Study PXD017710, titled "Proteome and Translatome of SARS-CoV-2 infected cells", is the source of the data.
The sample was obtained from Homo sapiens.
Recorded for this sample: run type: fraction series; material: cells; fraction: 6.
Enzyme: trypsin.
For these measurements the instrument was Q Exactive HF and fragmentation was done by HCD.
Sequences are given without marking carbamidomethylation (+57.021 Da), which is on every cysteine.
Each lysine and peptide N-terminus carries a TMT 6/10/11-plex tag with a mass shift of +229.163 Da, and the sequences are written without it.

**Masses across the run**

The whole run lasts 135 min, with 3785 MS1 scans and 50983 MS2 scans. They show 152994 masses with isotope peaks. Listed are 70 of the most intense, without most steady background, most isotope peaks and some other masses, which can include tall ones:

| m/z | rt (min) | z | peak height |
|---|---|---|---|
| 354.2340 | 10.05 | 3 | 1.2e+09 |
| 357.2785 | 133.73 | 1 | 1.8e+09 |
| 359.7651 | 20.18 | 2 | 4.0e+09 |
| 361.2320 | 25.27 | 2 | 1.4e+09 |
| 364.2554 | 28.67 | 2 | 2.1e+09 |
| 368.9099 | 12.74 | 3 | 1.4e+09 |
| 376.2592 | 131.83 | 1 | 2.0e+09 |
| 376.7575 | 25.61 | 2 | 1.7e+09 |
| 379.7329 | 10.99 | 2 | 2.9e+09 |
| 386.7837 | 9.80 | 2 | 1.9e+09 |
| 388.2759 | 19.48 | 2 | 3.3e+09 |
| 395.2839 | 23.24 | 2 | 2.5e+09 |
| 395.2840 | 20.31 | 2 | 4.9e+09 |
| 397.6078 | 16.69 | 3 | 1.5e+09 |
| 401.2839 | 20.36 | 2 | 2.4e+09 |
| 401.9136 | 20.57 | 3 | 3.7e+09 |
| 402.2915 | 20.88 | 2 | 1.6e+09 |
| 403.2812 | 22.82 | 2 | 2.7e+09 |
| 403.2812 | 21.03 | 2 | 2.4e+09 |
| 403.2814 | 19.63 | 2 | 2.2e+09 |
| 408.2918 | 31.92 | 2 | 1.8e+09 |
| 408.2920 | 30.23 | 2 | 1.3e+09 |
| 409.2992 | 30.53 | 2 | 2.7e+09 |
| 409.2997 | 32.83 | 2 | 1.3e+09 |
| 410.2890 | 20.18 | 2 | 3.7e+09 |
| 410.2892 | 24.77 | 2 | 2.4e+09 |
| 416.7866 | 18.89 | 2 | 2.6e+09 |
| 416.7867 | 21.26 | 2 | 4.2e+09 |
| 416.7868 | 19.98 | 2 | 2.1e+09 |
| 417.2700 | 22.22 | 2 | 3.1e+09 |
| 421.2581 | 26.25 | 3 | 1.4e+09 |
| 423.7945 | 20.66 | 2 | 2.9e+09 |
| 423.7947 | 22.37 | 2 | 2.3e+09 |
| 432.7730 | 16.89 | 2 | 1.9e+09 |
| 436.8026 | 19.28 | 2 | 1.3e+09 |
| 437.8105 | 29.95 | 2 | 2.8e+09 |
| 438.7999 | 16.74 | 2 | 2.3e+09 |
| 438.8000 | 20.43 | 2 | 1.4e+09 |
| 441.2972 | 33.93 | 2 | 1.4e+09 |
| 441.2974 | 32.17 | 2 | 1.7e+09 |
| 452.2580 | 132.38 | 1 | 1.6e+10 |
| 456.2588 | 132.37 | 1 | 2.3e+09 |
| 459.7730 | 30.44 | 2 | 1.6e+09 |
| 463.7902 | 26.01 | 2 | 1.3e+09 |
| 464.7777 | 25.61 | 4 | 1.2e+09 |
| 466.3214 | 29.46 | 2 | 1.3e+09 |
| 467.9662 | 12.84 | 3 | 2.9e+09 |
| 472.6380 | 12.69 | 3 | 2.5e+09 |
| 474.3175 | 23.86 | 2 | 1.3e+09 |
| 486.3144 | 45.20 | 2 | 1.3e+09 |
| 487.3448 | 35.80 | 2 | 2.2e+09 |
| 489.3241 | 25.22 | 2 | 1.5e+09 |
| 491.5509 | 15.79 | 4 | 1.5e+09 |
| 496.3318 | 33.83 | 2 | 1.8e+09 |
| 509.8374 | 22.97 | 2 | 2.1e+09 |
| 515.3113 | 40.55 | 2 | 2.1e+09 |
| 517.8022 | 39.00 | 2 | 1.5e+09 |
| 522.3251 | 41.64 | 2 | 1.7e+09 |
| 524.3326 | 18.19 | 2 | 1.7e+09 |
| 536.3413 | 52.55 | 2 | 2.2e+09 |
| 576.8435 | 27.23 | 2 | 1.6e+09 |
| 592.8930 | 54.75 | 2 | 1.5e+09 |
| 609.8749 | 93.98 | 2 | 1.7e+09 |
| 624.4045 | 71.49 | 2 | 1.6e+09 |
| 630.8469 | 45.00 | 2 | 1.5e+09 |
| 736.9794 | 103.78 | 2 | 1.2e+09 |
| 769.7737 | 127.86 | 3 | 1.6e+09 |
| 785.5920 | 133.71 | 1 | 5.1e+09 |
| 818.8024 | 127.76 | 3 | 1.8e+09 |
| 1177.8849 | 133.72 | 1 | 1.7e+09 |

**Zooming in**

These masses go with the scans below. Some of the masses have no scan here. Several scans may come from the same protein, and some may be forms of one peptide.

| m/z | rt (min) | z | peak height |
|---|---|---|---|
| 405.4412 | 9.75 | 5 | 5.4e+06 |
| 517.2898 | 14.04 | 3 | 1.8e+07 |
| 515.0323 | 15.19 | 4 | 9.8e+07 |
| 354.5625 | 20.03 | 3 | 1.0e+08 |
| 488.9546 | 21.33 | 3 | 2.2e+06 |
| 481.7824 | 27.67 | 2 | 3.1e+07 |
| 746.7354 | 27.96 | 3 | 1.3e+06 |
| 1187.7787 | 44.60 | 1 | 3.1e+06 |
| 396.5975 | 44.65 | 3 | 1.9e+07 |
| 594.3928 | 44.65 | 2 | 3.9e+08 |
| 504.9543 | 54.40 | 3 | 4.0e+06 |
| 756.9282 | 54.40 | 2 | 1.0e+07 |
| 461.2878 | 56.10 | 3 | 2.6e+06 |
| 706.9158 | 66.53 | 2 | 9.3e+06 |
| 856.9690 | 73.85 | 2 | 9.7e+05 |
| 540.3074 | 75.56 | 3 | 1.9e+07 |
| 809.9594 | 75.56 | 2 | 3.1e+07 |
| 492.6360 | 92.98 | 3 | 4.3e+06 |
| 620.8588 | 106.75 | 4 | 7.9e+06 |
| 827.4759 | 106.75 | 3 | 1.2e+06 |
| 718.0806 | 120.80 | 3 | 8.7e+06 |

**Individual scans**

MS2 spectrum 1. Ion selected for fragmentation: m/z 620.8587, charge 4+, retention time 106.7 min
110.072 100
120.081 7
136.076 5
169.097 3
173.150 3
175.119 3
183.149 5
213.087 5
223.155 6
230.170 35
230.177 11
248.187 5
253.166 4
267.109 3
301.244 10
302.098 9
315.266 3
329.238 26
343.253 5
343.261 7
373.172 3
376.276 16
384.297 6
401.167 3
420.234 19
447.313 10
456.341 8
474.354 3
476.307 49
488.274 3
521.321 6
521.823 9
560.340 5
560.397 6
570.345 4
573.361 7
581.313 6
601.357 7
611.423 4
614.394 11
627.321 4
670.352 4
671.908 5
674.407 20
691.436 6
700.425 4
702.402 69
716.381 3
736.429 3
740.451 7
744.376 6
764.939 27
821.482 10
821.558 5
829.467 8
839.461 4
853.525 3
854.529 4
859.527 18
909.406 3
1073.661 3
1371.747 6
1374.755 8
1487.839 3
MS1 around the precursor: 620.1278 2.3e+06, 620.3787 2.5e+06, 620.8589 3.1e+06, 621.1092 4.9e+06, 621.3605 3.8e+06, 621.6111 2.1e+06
Matched peaks: {"y(1) +K": 376.276, "y(2) +A": 447.313, "y(3) +L": 560.397, "y(4) +M": 691.436, "y(6) +PA": 859.527, "y(9)(2+) +VLR": 614.394, "y(10)(2+) +D": 671.908, "y(11)(2+) +E": 736.429, "y(12)(2+) +G": 764.939, "y(13)(2+) +I": 821.482, "b(1) +V": 329.238, "b(2) +F": 476.307, "b(3) +P": 573.361, "b(4) +E": 702.402, "b(5) +H": 839.461, "b(5)(2+)": 420.234, "b(9)(2+)": 627.321, "y(4)-NH3": 674.407, "a(1)": 301.244, "internal-PA": 169.097, "internal-EH": 267.109, "internal-GED": 302.098, "internal-GEDV": 401.167, "imm. H": 110.072, "imm. F": 120.081, "intact tag": 230.170}
Call: VFPEHIGEDVLRPAMLAK (99%)
From: KIF-binding protein (KIFBP, Q96EK5)

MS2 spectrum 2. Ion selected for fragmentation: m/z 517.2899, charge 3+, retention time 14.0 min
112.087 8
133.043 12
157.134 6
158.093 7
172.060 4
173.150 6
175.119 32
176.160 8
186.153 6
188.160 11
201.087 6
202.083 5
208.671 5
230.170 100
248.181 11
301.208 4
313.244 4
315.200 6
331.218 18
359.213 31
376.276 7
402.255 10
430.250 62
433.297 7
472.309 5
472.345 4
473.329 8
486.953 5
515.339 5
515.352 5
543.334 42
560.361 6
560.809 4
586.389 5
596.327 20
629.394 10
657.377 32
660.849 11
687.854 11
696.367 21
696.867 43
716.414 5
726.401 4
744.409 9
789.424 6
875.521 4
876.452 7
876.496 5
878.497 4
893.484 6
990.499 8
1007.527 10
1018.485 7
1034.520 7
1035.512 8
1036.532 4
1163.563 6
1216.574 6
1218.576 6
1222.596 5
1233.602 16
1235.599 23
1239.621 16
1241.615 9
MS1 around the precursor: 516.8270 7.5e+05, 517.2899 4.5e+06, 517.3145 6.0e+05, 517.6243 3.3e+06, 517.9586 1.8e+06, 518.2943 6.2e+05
Matched peaks: {"y(1) +R": 175.119, "y(5)": 893.484, "y(6) +N": 1007.527, "y(7)(2+) +L": 560.809, "y(8)(2+) +A": 596.327, "b(1) +E": 359.213, "b(2) +A": 430.250, "b(3) +L": 543.334, "b(4) +N": 657.377, "b(5) +S": 744.409, "b(7) +CN": 1018.485, "y(1)-NH3": 158.093, "y(2)-NH3": 515.352, "y(3)-NH3": 629.394, "y(3)-NH3(2+)": 315.200, "y(4)-NH3": 789.424, "y(5)-NH3": 876.452, "y(6)-NH3": 990.499, "b(5)-H2O": 726.401, "a(1)": 331.218, "a(2)": 402.255, "a(3)": 515.339, "a(5)": 716.414, "internal-NS": 202.083, "internal-NK": 472.309, "imm. R-NH3": 112.087, "imm. C(cam)": 133.043, "intact tag": 230.170}
Call: EALNSCNKR (99%)
From: Nucleolin (NCL, P19338)

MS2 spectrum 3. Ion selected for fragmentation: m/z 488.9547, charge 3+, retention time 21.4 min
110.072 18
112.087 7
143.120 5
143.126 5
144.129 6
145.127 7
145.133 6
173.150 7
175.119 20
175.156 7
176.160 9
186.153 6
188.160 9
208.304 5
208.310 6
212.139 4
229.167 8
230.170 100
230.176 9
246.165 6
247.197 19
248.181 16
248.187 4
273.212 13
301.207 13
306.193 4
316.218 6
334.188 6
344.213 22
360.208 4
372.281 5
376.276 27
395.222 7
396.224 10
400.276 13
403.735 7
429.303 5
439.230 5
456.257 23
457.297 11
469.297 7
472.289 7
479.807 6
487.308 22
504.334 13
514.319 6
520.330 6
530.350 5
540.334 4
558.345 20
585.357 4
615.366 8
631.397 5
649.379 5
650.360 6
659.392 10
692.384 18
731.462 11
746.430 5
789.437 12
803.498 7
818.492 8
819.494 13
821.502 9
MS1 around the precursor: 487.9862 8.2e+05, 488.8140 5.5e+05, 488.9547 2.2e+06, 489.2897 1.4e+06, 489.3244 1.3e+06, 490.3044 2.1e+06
Matched peaks: {"y(1) +R": 175.119, "y(4) +PPS": 456.257, "y(7)(2+) +PPR": 403.735, "b(1) +A": 301.207, "b(2) +V": 400.276, "b(3) +S": 487.308, "b(4) +A": 558.345, "b(5) +T": 659.392, "y(4)-NH3": 439.230, "y(6)-NH3": 692.384, "y(7)-NH3": 789.437, "y(7)-NH3(2+)": 395.222, "b(3)-H2O": 469.297, "b(4)-H2O": 540.334, "a(1)": 273.212, "a(2)": 372.281, "a(4)": 530.350, "a(5)": 631.397, "imm. R-NH3": 112.087, "intact tag": 230.170}
Call: AVSATPPRPPSR (99%)
From: Dual E2 ubiquitin-conjugating enzyme/E3 ubiquitin-protein ligase BIRC6 (BIRC6, Q9NR09)

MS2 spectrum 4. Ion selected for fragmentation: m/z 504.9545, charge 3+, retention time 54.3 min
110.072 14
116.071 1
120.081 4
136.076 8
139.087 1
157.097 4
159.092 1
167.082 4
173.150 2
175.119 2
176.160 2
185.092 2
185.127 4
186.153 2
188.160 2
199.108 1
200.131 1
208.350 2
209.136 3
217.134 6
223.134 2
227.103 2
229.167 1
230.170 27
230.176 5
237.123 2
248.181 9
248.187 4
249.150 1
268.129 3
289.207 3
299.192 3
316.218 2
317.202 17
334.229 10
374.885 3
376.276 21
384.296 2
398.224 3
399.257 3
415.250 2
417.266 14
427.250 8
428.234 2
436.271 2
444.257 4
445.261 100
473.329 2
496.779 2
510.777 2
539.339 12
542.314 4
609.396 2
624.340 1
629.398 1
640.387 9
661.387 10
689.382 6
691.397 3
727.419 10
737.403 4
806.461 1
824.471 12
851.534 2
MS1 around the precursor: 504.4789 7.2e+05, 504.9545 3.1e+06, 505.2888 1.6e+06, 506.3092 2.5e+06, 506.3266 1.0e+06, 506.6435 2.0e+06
Matched peaks: {"y(1) +K": 376.276, "y(2) +Y": 539.339, "y(3) +T": 640.387, "y(4) +S": 727.419, "y(5) +P": 824.471, "b(1) +S": 317.202, "b(2) +Q": 445.261, "b(3) +P": 542.314, "b(4) +F": 689.382, "y(5)-H2O": 806.461, "b(2)-H2O": 427.250, "b(2)-NH3": 428.234, "a(1)": 289.207, "a(2)": 417.266, "a(4)": 661.387, "internal-PS-CO": 157.097, "internal-PS-H2O": 167.082, "internal-PS": 185.092, "imm. F": 120.081, "imm. Y": 136.076, "intact tag": 230.170}
Call: SQPFPSTYK (99%)
From: Galactocerebrosidase (GALC, P54803)

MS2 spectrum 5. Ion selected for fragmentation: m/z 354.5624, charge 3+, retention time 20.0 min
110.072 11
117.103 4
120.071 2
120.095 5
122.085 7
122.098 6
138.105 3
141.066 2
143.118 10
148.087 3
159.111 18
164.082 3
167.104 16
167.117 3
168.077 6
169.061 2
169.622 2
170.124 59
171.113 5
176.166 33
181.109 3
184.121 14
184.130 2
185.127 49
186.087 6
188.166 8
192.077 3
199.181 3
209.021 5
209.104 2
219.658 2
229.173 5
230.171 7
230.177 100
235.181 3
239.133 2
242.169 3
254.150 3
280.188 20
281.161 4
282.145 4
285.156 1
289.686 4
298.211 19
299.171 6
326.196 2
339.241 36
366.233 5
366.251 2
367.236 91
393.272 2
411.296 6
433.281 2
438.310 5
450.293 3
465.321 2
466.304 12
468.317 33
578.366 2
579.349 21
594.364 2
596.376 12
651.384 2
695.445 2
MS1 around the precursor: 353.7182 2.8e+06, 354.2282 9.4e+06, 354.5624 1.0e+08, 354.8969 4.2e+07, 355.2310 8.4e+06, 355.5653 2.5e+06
Matched peaks: none made
Call: none found

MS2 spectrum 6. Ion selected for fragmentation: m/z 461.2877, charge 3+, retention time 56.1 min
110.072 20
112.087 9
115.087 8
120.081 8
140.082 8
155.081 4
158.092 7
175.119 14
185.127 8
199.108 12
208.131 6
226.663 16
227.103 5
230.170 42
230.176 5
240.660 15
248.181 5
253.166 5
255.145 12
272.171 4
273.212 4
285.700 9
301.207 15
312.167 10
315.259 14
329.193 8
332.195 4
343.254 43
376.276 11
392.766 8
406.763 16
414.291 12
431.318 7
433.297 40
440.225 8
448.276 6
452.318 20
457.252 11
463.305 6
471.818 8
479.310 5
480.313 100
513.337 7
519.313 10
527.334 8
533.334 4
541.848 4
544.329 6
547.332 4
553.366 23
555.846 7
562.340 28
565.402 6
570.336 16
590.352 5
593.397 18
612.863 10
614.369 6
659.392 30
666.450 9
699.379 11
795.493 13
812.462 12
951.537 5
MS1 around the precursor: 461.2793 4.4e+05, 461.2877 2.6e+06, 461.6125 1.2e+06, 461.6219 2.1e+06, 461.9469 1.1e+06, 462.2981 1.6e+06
Matched peaks: {"y(1) +R": 175.119, "y(2) +P": 272.171, "y(3) +G": 329.193, "y(4) +Q": 457.252, "y(5) +L": 570.336, "y(6) +E": 699.379, "y(7) +L": 812.462, "b(1) +A": 301.207, "b(2) +I": 414.291, "b(3)(2+) +R": 285.700, "b(5)(2+) +LE": 406.763, "b(6)(2+) +L": 463.305, "b(7)(2+) +Q": 527.334, "b(8)(2+) +G": 555.846, "y(1)-NH3": 158.092, "y(2)-NH3": 255.145, "y(3)-NH3": 312.167, "y(4)-NH3": 440.225, "y(8)-NH3": 951.537, "b(3)-NH3": 553.366, "b(4)-NH3": 666.450, "b(5)-NH3": 795.493, "b(8)-NH3(2+)": 547.332, "a(1)": 273.212, "imm. R-NH3": 112.087, "intact tag": 230.170}
Call: AIRLELQGPR (99%)
From: Nucleolin (NCL, P19338)

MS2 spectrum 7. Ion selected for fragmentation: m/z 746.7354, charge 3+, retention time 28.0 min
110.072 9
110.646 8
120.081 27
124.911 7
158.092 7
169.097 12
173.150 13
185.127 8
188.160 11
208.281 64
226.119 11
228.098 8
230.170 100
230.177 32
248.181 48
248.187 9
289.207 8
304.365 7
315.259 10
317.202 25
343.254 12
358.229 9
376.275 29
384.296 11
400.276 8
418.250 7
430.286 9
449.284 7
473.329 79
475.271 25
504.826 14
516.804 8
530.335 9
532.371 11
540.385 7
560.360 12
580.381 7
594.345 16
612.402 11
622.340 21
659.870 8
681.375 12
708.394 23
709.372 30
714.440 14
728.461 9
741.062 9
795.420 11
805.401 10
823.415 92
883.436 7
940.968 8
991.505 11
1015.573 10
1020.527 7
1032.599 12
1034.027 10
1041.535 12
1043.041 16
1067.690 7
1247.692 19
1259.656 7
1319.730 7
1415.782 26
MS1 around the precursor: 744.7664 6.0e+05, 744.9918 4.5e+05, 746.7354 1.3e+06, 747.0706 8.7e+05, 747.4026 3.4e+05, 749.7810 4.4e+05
Matched peaks: {"y(1) +K": 376.275, "y(2) +P": 473.329, "y(7)": 1032.599, "y(7)(2+)": 516.804, "y(9) +SQ": 1247.692, "y(10)(2+) +A": 659.870, "y(11) +P": 1415.782, "y(11)(2+)": 708.394, "b(1) +S": 317.202, "b(2) +T": 418.250, "b(3) +G": 475.271, "b(4) +F": 622.340, "b(5) +S": 709.372, "b(6) +N": 823.415, "b(8) +PA": 991.505, "b(15)(2+)": 883.436, "y(3)-NH3": 612.402, "y(7)-NH3": 1015.573, "b(6)-H2O": 805.401, "a(1)": 289.207, "a(4)": 594.345, "a(5)": 681.375, "a(6)": 795.420, "precursor-NH3(3+)": 741.062, "internal-PA": 169.097, "imm. F": 120.081, "intact tag": 230.170}
Call: STGFSNPASQSTSQRPK (99%)
From: Coiled-coil domain-containing protein 28A (CCDC28A, Q8IWP9)

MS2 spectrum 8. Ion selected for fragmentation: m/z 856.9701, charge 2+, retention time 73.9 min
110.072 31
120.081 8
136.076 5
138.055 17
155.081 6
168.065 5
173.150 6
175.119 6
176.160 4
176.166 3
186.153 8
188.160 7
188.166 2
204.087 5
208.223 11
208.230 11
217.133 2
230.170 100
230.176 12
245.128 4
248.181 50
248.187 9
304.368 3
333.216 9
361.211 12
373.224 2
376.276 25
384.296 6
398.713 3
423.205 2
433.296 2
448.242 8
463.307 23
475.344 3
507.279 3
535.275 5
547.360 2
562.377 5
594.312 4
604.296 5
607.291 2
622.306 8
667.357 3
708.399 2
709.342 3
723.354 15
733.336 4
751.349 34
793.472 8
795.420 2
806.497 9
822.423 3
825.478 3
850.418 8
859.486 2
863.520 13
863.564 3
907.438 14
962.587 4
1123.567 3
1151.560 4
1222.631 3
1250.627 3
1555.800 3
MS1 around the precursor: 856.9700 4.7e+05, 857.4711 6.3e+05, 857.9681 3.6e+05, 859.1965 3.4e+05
Matched peaks: {"y(1) +K": 376.276, "y(2) +S": 463.307, "y(3) +V": 562.377, "y(5) +PF": 806.497, "y(6) +G": 863.520, "y(7) +V": 962.587, "b(1) +M": 361.211, "b(2) +S": 448.242, "b(3) +S": 535.275, "b(4) +S": 622.306, "b(5) +E": 751.349, "b(6) +V": 850.418, "b(7) +G": 907.438, "b(9) +PF": 1151.560, "b(10) +V": 1250.627, "b(4)-H2O": 604.296, "b(5)-H2O": 733.336, "a(1)": 333.216, "a(3)": 507.279, "a(4)": 594.312, "a(5)": 723.354, "a(6)": 822.423, "a(9)": 1123.567, "a(10)": 1222.631, "imm. F": 120.081, "intact tag": 230.170}
Call: MSSSEVGPFVSK (99%)
From: Methylglutaconyl-CoA hydratase, mitochondrial (AUH, Q13825)

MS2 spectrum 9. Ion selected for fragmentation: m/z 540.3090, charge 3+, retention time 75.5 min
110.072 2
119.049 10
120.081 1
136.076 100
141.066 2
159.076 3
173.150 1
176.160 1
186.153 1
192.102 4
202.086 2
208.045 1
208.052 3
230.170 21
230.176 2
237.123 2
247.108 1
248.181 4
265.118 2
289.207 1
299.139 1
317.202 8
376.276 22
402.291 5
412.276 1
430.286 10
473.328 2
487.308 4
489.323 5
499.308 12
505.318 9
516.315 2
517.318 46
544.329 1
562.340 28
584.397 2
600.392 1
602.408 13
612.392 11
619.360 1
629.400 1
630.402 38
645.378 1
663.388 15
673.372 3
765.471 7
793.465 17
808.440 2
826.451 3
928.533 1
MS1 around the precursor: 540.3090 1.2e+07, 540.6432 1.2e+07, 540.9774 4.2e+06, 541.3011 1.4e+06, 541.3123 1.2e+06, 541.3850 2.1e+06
Matched peaks: {"y(1) +K": 376.276, "y(2) +E": 505.318, "y(3) +G": 562.340, "y(4) +T": 663.388, "y(5) +Y": 826.451, "b(1) +S": 317.202, "b(2) +I": 430.286, "b(3) +S": 517.318, "b(4) +L": 630.402, "b(5) +Y": 793.465, "y(2)-H2O": 487.308, "y(3)-H2O": 544.329, "y(4)-H2O": 645.378, "y(5)-H2O": 808.440, "b(2)-H2O": 412.276, "b(3)-H2O": 499.308, "b(4)-H2O": 612.392, "a(1)": 289.207, "a(2)": 402.291, "a(3)": 489.323, "a(4)": 602.408, "a(5)": 765.471, "internal-TG-H2O": 141.066, "internal-TG": 159.076, "internal-YT-CO": 237.123, "internal-YT-H2O": 247.108, "internal-YT": 265.118, "imm. Y": 136.076, "intact tag": 230.170}
Call: SISLYYTGEK (99%)
From: Nucleolin (NCL, P19338)

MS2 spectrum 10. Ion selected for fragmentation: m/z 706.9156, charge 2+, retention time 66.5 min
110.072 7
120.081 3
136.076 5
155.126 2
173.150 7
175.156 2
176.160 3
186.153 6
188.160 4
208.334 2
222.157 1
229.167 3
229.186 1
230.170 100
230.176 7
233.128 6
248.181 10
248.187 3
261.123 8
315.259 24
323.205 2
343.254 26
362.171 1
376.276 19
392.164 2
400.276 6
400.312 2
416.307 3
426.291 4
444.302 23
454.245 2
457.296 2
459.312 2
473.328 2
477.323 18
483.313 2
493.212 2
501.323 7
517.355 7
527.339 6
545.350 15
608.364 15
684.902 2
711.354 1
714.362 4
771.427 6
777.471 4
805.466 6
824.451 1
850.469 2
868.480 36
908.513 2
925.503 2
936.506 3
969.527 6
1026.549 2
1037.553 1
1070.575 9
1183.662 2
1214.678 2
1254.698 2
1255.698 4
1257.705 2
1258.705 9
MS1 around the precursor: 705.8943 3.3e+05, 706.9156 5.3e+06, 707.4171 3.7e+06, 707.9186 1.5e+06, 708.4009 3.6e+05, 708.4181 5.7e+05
Matched peaks: {"y(1) +K": 376.276, "y(2) +T": 477.323, "y(3) +M": 608.364, "y(4) +Y": 771.427, "y(5) +P": 868.480, "y(6) +T": 969.527, "y(7) +T": 1070.575, "b(1) +I": 343.254, "b(2) +T": 444.302, "b(3) +T": 545.350, "b(5) +PY": 805.466, "b(6) +M": 936.506, "b(7) +T": 1037.553, "y(2)-H2O": 459.312, "y(5)-H2O": 850.469, "b(2)-H2O": 426.291, "b(3)-H2O": 527.339, "a(1)": 315.259, "a(2)": 416.307, "a(3)": 517.355, "a(5)": 777.471, "a(6)": 908.513, "internal-PY-CO": 233.128, "internal-PY": 261.123, "internal-TPY": 362.171, "internal-PYM": 392.164, "internal-TPYM": 493.212, "imm. Y": 136.076, "intact tag": 230.170}
Call: ITTPYMTK (99%)
From: DNA-directed RNA polymerases I, II, and III subunit RPABC2 (POLR2F, P61218)

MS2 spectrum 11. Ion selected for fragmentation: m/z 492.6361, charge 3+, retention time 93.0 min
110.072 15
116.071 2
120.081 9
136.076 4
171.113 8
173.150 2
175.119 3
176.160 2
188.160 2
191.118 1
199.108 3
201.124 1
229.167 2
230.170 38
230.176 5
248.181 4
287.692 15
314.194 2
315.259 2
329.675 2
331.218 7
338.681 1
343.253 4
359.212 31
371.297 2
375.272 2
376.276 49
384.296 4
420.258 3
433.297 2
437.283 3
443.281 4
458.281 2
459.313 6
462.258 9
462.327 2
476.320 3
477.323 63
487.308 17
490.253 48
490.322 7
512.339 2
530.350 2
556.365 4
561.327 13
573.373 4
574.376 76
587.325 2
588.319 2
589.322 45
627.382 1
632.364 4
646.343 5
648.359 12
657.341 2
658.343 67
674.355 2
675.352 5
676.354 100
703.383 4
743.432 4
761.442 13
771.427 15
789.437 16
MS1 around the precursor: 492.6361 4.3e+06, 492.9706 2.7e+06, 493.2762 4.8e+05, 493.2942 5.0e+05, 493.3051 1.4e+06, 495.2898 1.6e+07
Matched peaks: {"y(1) +K": 376.276, "y(2) +T": 477.323, "y(3) +P": 574.376, "y(3)(2+)": 287.692, "b(1) +E": 359.212, "b(2) +M": 490.253, "b(3) +V": 589.322, "b(4) +S": 676.354, "b(5) +L": 789.437, "y(2)-H2O": 459.313, "y(3)-H2O": 556.365, "b(4)-H2O": 658.343, "b(5)-H2O": 771.427, "a(1)": 331.218, "a(2)": 462.258, "a(3)": 561.327, "a(4)": 648.359, "a(5)": 761.442, "internal-PT-CO": 171.113, "internal-PT": 199.108, "internal-SL": 201.124, "intact tag": 230.170}
Call: EMVSLLPTK (99%)
From: KIF-binding protein (KIFBP, Q96EK5)

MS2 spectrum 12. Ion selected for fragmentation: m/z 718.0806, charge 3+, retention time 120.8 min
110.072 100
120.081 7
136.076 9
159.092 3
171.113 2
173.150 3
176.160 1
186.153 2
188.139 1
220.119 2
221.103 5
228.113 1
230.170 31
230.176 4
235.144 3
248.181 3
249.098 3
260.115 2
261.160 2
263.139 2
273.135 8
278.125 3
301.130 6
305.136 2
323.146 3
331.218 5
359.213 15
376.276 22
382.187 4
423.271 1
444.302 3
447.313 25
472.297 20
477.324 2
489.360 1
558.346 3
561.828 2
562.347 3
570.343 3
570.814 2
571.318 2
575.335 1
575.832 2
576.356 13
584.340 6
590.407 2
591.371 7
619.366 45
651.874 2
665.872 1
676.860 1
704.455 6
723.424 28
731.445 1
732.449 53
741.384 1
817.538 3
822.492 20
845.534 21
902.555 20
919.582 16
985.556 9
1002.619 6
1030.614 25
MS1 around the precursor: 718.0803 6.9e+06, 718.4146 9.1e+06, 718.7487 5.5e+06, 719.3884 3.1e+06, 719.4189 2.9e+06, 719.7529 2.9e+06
Matched peaks: {"y(1) +K": 376.276, "y(2) +A": 447.313, "y(3) +E": 576.356, "y(4) +F": 723.424, "y(5) +V": 822.492, "y(6) +Y": 985.556, "b(1) +E": 359.213, "b(2) +L": 472.297, "b(3) +F": 619.366, "b(4) +L": 732.449, "b(5) +L": 845.534, "b(6) +G": 902.555, "b(7) +Q": 1030.614, "b(8)(2+) +H": 584.340, "b(9)(2+) +Y": 665.872, "y(3)-H2O": 558.346, "b(8)-H2O(2+)": 575.335, "b(8)-NH3(2+)": 575.832, "a(1)": 331.218, "a(2)": 444.302, "a(3)": 591.371, "a(4)": 704.455, "a(5)": 817.538, "a(7)": 1002.619, "internal-LG": 171.113, "internal-YV-CO": 235.144, "internal-LF": 261.160, "internal-YV": 263.139, "internal-HY-CO": 273.135, "internal-HY": 301.130, "internal-GQH": 323.146, "imm. H": 110.072, "imm. F": 120.081, "imm. Y": 136.076, "intact tag": 230.170}
Call: ELFLLGQHYVFEAK (99%)
From: KIF-binding protein (KIFBP, Q96EK5)

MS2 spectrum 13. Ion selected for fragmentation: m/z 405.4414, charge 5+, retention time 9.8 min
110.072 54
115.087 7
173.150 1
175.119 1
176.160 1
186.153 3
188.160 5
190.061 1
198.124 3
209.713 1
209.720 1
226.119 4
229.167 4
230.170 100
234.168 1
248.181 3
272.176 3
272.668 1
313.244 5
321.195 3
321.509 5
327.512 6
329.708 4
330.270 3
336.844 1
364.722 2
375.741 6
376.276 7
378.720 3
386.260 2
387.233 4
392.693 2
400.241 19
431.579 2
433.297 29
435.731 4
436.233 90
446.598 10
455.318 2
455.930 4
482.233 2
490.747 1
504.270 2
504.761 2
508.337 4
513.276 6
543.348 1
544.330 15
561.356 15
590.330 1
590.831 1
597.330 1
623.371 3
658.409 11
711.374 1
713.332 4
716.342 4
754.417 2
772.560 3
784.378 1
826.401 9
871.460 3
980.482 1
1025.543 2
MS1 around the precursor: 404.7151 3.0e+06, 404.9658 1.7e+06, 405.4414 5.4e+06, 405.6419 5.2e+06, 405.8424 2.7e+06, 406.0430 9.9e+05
Matched peaks: {"y(1) +K": 376.276, "y(2) +G": 433.297, "y(3) +Q": 561.356, "y(4) +P": 658.409, "y(4)(2+)": 329.708, "y(5)(2+) +K": 508.337, "b(7)(2+)": 378.720, "b(8) +D": 871.460, "b(8)(2+)": 436.233, "b(9)(2+) +H": 504.761, "b(9)(3+)": 336.844, "b(10)(3+) +K": 455.930, "y(3)-H2O": 543.348, "y(3)-NH3": 544.330, "y(3)-NH3(2+)": 272.668, "y(4)-NH3(2+)": 321.195, "internal-PQ-CO": 198.124, "internal-PQ": 226.119, "internal-KP": 455.318, "imm. H": 110.072, "intact tag": 230.170}
Call: GGR[Dimethyl]GGGGDHKPQGK (70%)
From: Nucleolin (NCL, P19338), if the peptide is right

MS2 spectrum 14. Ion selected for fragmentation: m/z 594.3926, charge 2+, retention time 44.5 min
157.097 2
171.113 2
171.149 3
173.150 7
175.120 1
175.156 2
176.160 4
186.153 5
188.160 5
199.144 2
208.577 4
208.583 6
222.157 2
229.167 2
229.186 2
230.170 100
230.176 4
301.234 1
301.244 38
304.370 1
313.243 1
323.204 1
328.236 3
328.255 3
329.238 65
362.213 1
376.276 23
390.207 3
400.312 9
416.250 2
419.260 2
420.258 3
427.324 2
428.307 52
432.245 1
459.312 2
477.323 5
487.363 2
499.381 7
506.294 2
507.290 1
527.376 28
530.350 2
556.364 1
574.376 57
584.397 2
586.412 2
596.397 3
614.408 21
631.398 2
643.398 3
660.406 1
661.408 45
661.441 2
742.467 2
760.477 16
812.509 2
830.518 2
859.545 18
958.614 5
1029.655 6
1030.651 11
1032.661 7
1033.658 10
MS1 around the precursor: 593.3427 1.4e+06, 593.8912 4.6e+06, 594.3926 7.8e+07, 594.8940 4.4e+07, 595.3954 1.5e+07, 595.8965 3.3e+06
Matched peaks: {"y(1) +K": 376.276, "y(2) +T": 477.323, "y(3) +P": 574.376, "y(4) +S": 661.408, "y(5) +V": 760.477, "y(6) +V": 859.545, "b(1) +V": 329.238, "b(2) +V": 428.307, "b(3) +V": 527.376, "b(4) +S": 614.408, "b(6) +PT": 812.509, "y(2)-H2O": 459.312, "y(3)-H2O": 556.364, "y(4)-H2O": 643.398, "y(5)-H2O": 742.467, "b(4)-H2O": 596.397, "a(1)": 301.244, "a(2)": 400.312, "a(3)": 499.381, "a(4)": 586.412, "internal-VV-CO": 171.149, "internal-VV": 199.144, "intact tag": 230.170}
Call: VVVSPTK (99%)
From: Nucleolin (NCL, P19338)

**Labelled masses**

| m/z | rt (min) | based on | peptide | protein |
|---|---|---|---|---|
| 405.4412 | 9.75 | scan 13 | GGR[Dimethyl]GGGGDHKPQGK (uncertain) | NCL, if the peptide is right |
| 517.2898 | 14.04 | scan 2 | EALNSCNKR | NCL |
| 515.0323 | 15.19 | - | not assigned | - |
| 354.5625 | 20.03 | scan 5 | not assigned | - |
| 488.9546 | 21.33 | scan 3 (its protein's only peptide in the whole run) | AVSATPPRPPSR | BIRC6 (rests on one peptide) |
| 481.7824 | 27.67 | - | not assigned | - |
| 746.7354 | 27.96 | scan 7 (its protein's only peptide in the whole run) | STGFSNPASQSTSQRPK | CCDC28A (rests on one peptide) |
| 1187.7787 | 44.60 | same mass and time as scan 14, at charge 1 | VVVSPTK | NCL |
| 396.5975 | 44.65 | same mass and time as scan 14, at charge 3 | VVVSPTK | NCL |
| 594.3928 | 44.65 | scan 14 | VVVSPTK | NCL |
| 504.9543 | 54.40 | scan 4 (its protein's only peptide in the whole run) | SQPFPSTYK | GALC (rests on one peptide) |
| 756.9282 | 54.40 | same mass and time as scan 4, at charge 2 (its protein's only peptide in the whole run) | SQPFPSTYK | GALC (rests on one peptide) |
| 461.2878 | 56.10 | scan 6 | AIRLELQGPR | NCL |
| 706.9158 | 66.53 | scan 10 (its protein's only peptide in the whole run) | ITTPYMTK | POLR2F (rests on one peptide) |
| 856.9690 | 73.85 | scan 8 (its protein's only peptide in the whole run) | MSSSEVGPFVSK | AUH (rests on one peptide) |
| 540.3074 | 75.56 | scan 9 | SISLYYTGEK | NCL |
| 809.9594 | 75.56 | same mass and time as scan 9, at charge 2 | SISLYYTGEK | NCL |
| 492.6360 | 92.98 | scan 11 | EMVSLLPTK | KIFBP |
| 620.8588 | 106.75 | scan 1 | VFPEHIGEDVLRPAMLAK | KIFBP |
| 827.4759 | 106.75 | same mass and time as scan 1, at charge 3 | VFPEHIGEDVLRPAMLAK | KIFBP |
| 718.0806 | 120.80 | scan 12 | ELFLLGQHYVFEAK | KIFBP |

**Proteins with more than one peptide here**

- Scans 1, 11 and 12: 3 peptides of KIF-binding protein (KIFBP, Q96EK5). These scans cover residues 394-407, 530-547 and 602-610 of its 621 residues.
- Scans 2, 6, 9 and 14: 4 peptides of Nucleolin (NCL, P19338). These scans cover residues 64-70, 458-467, 538-546 and 552-561 of its 710 residues. Scan 13 may belong here too.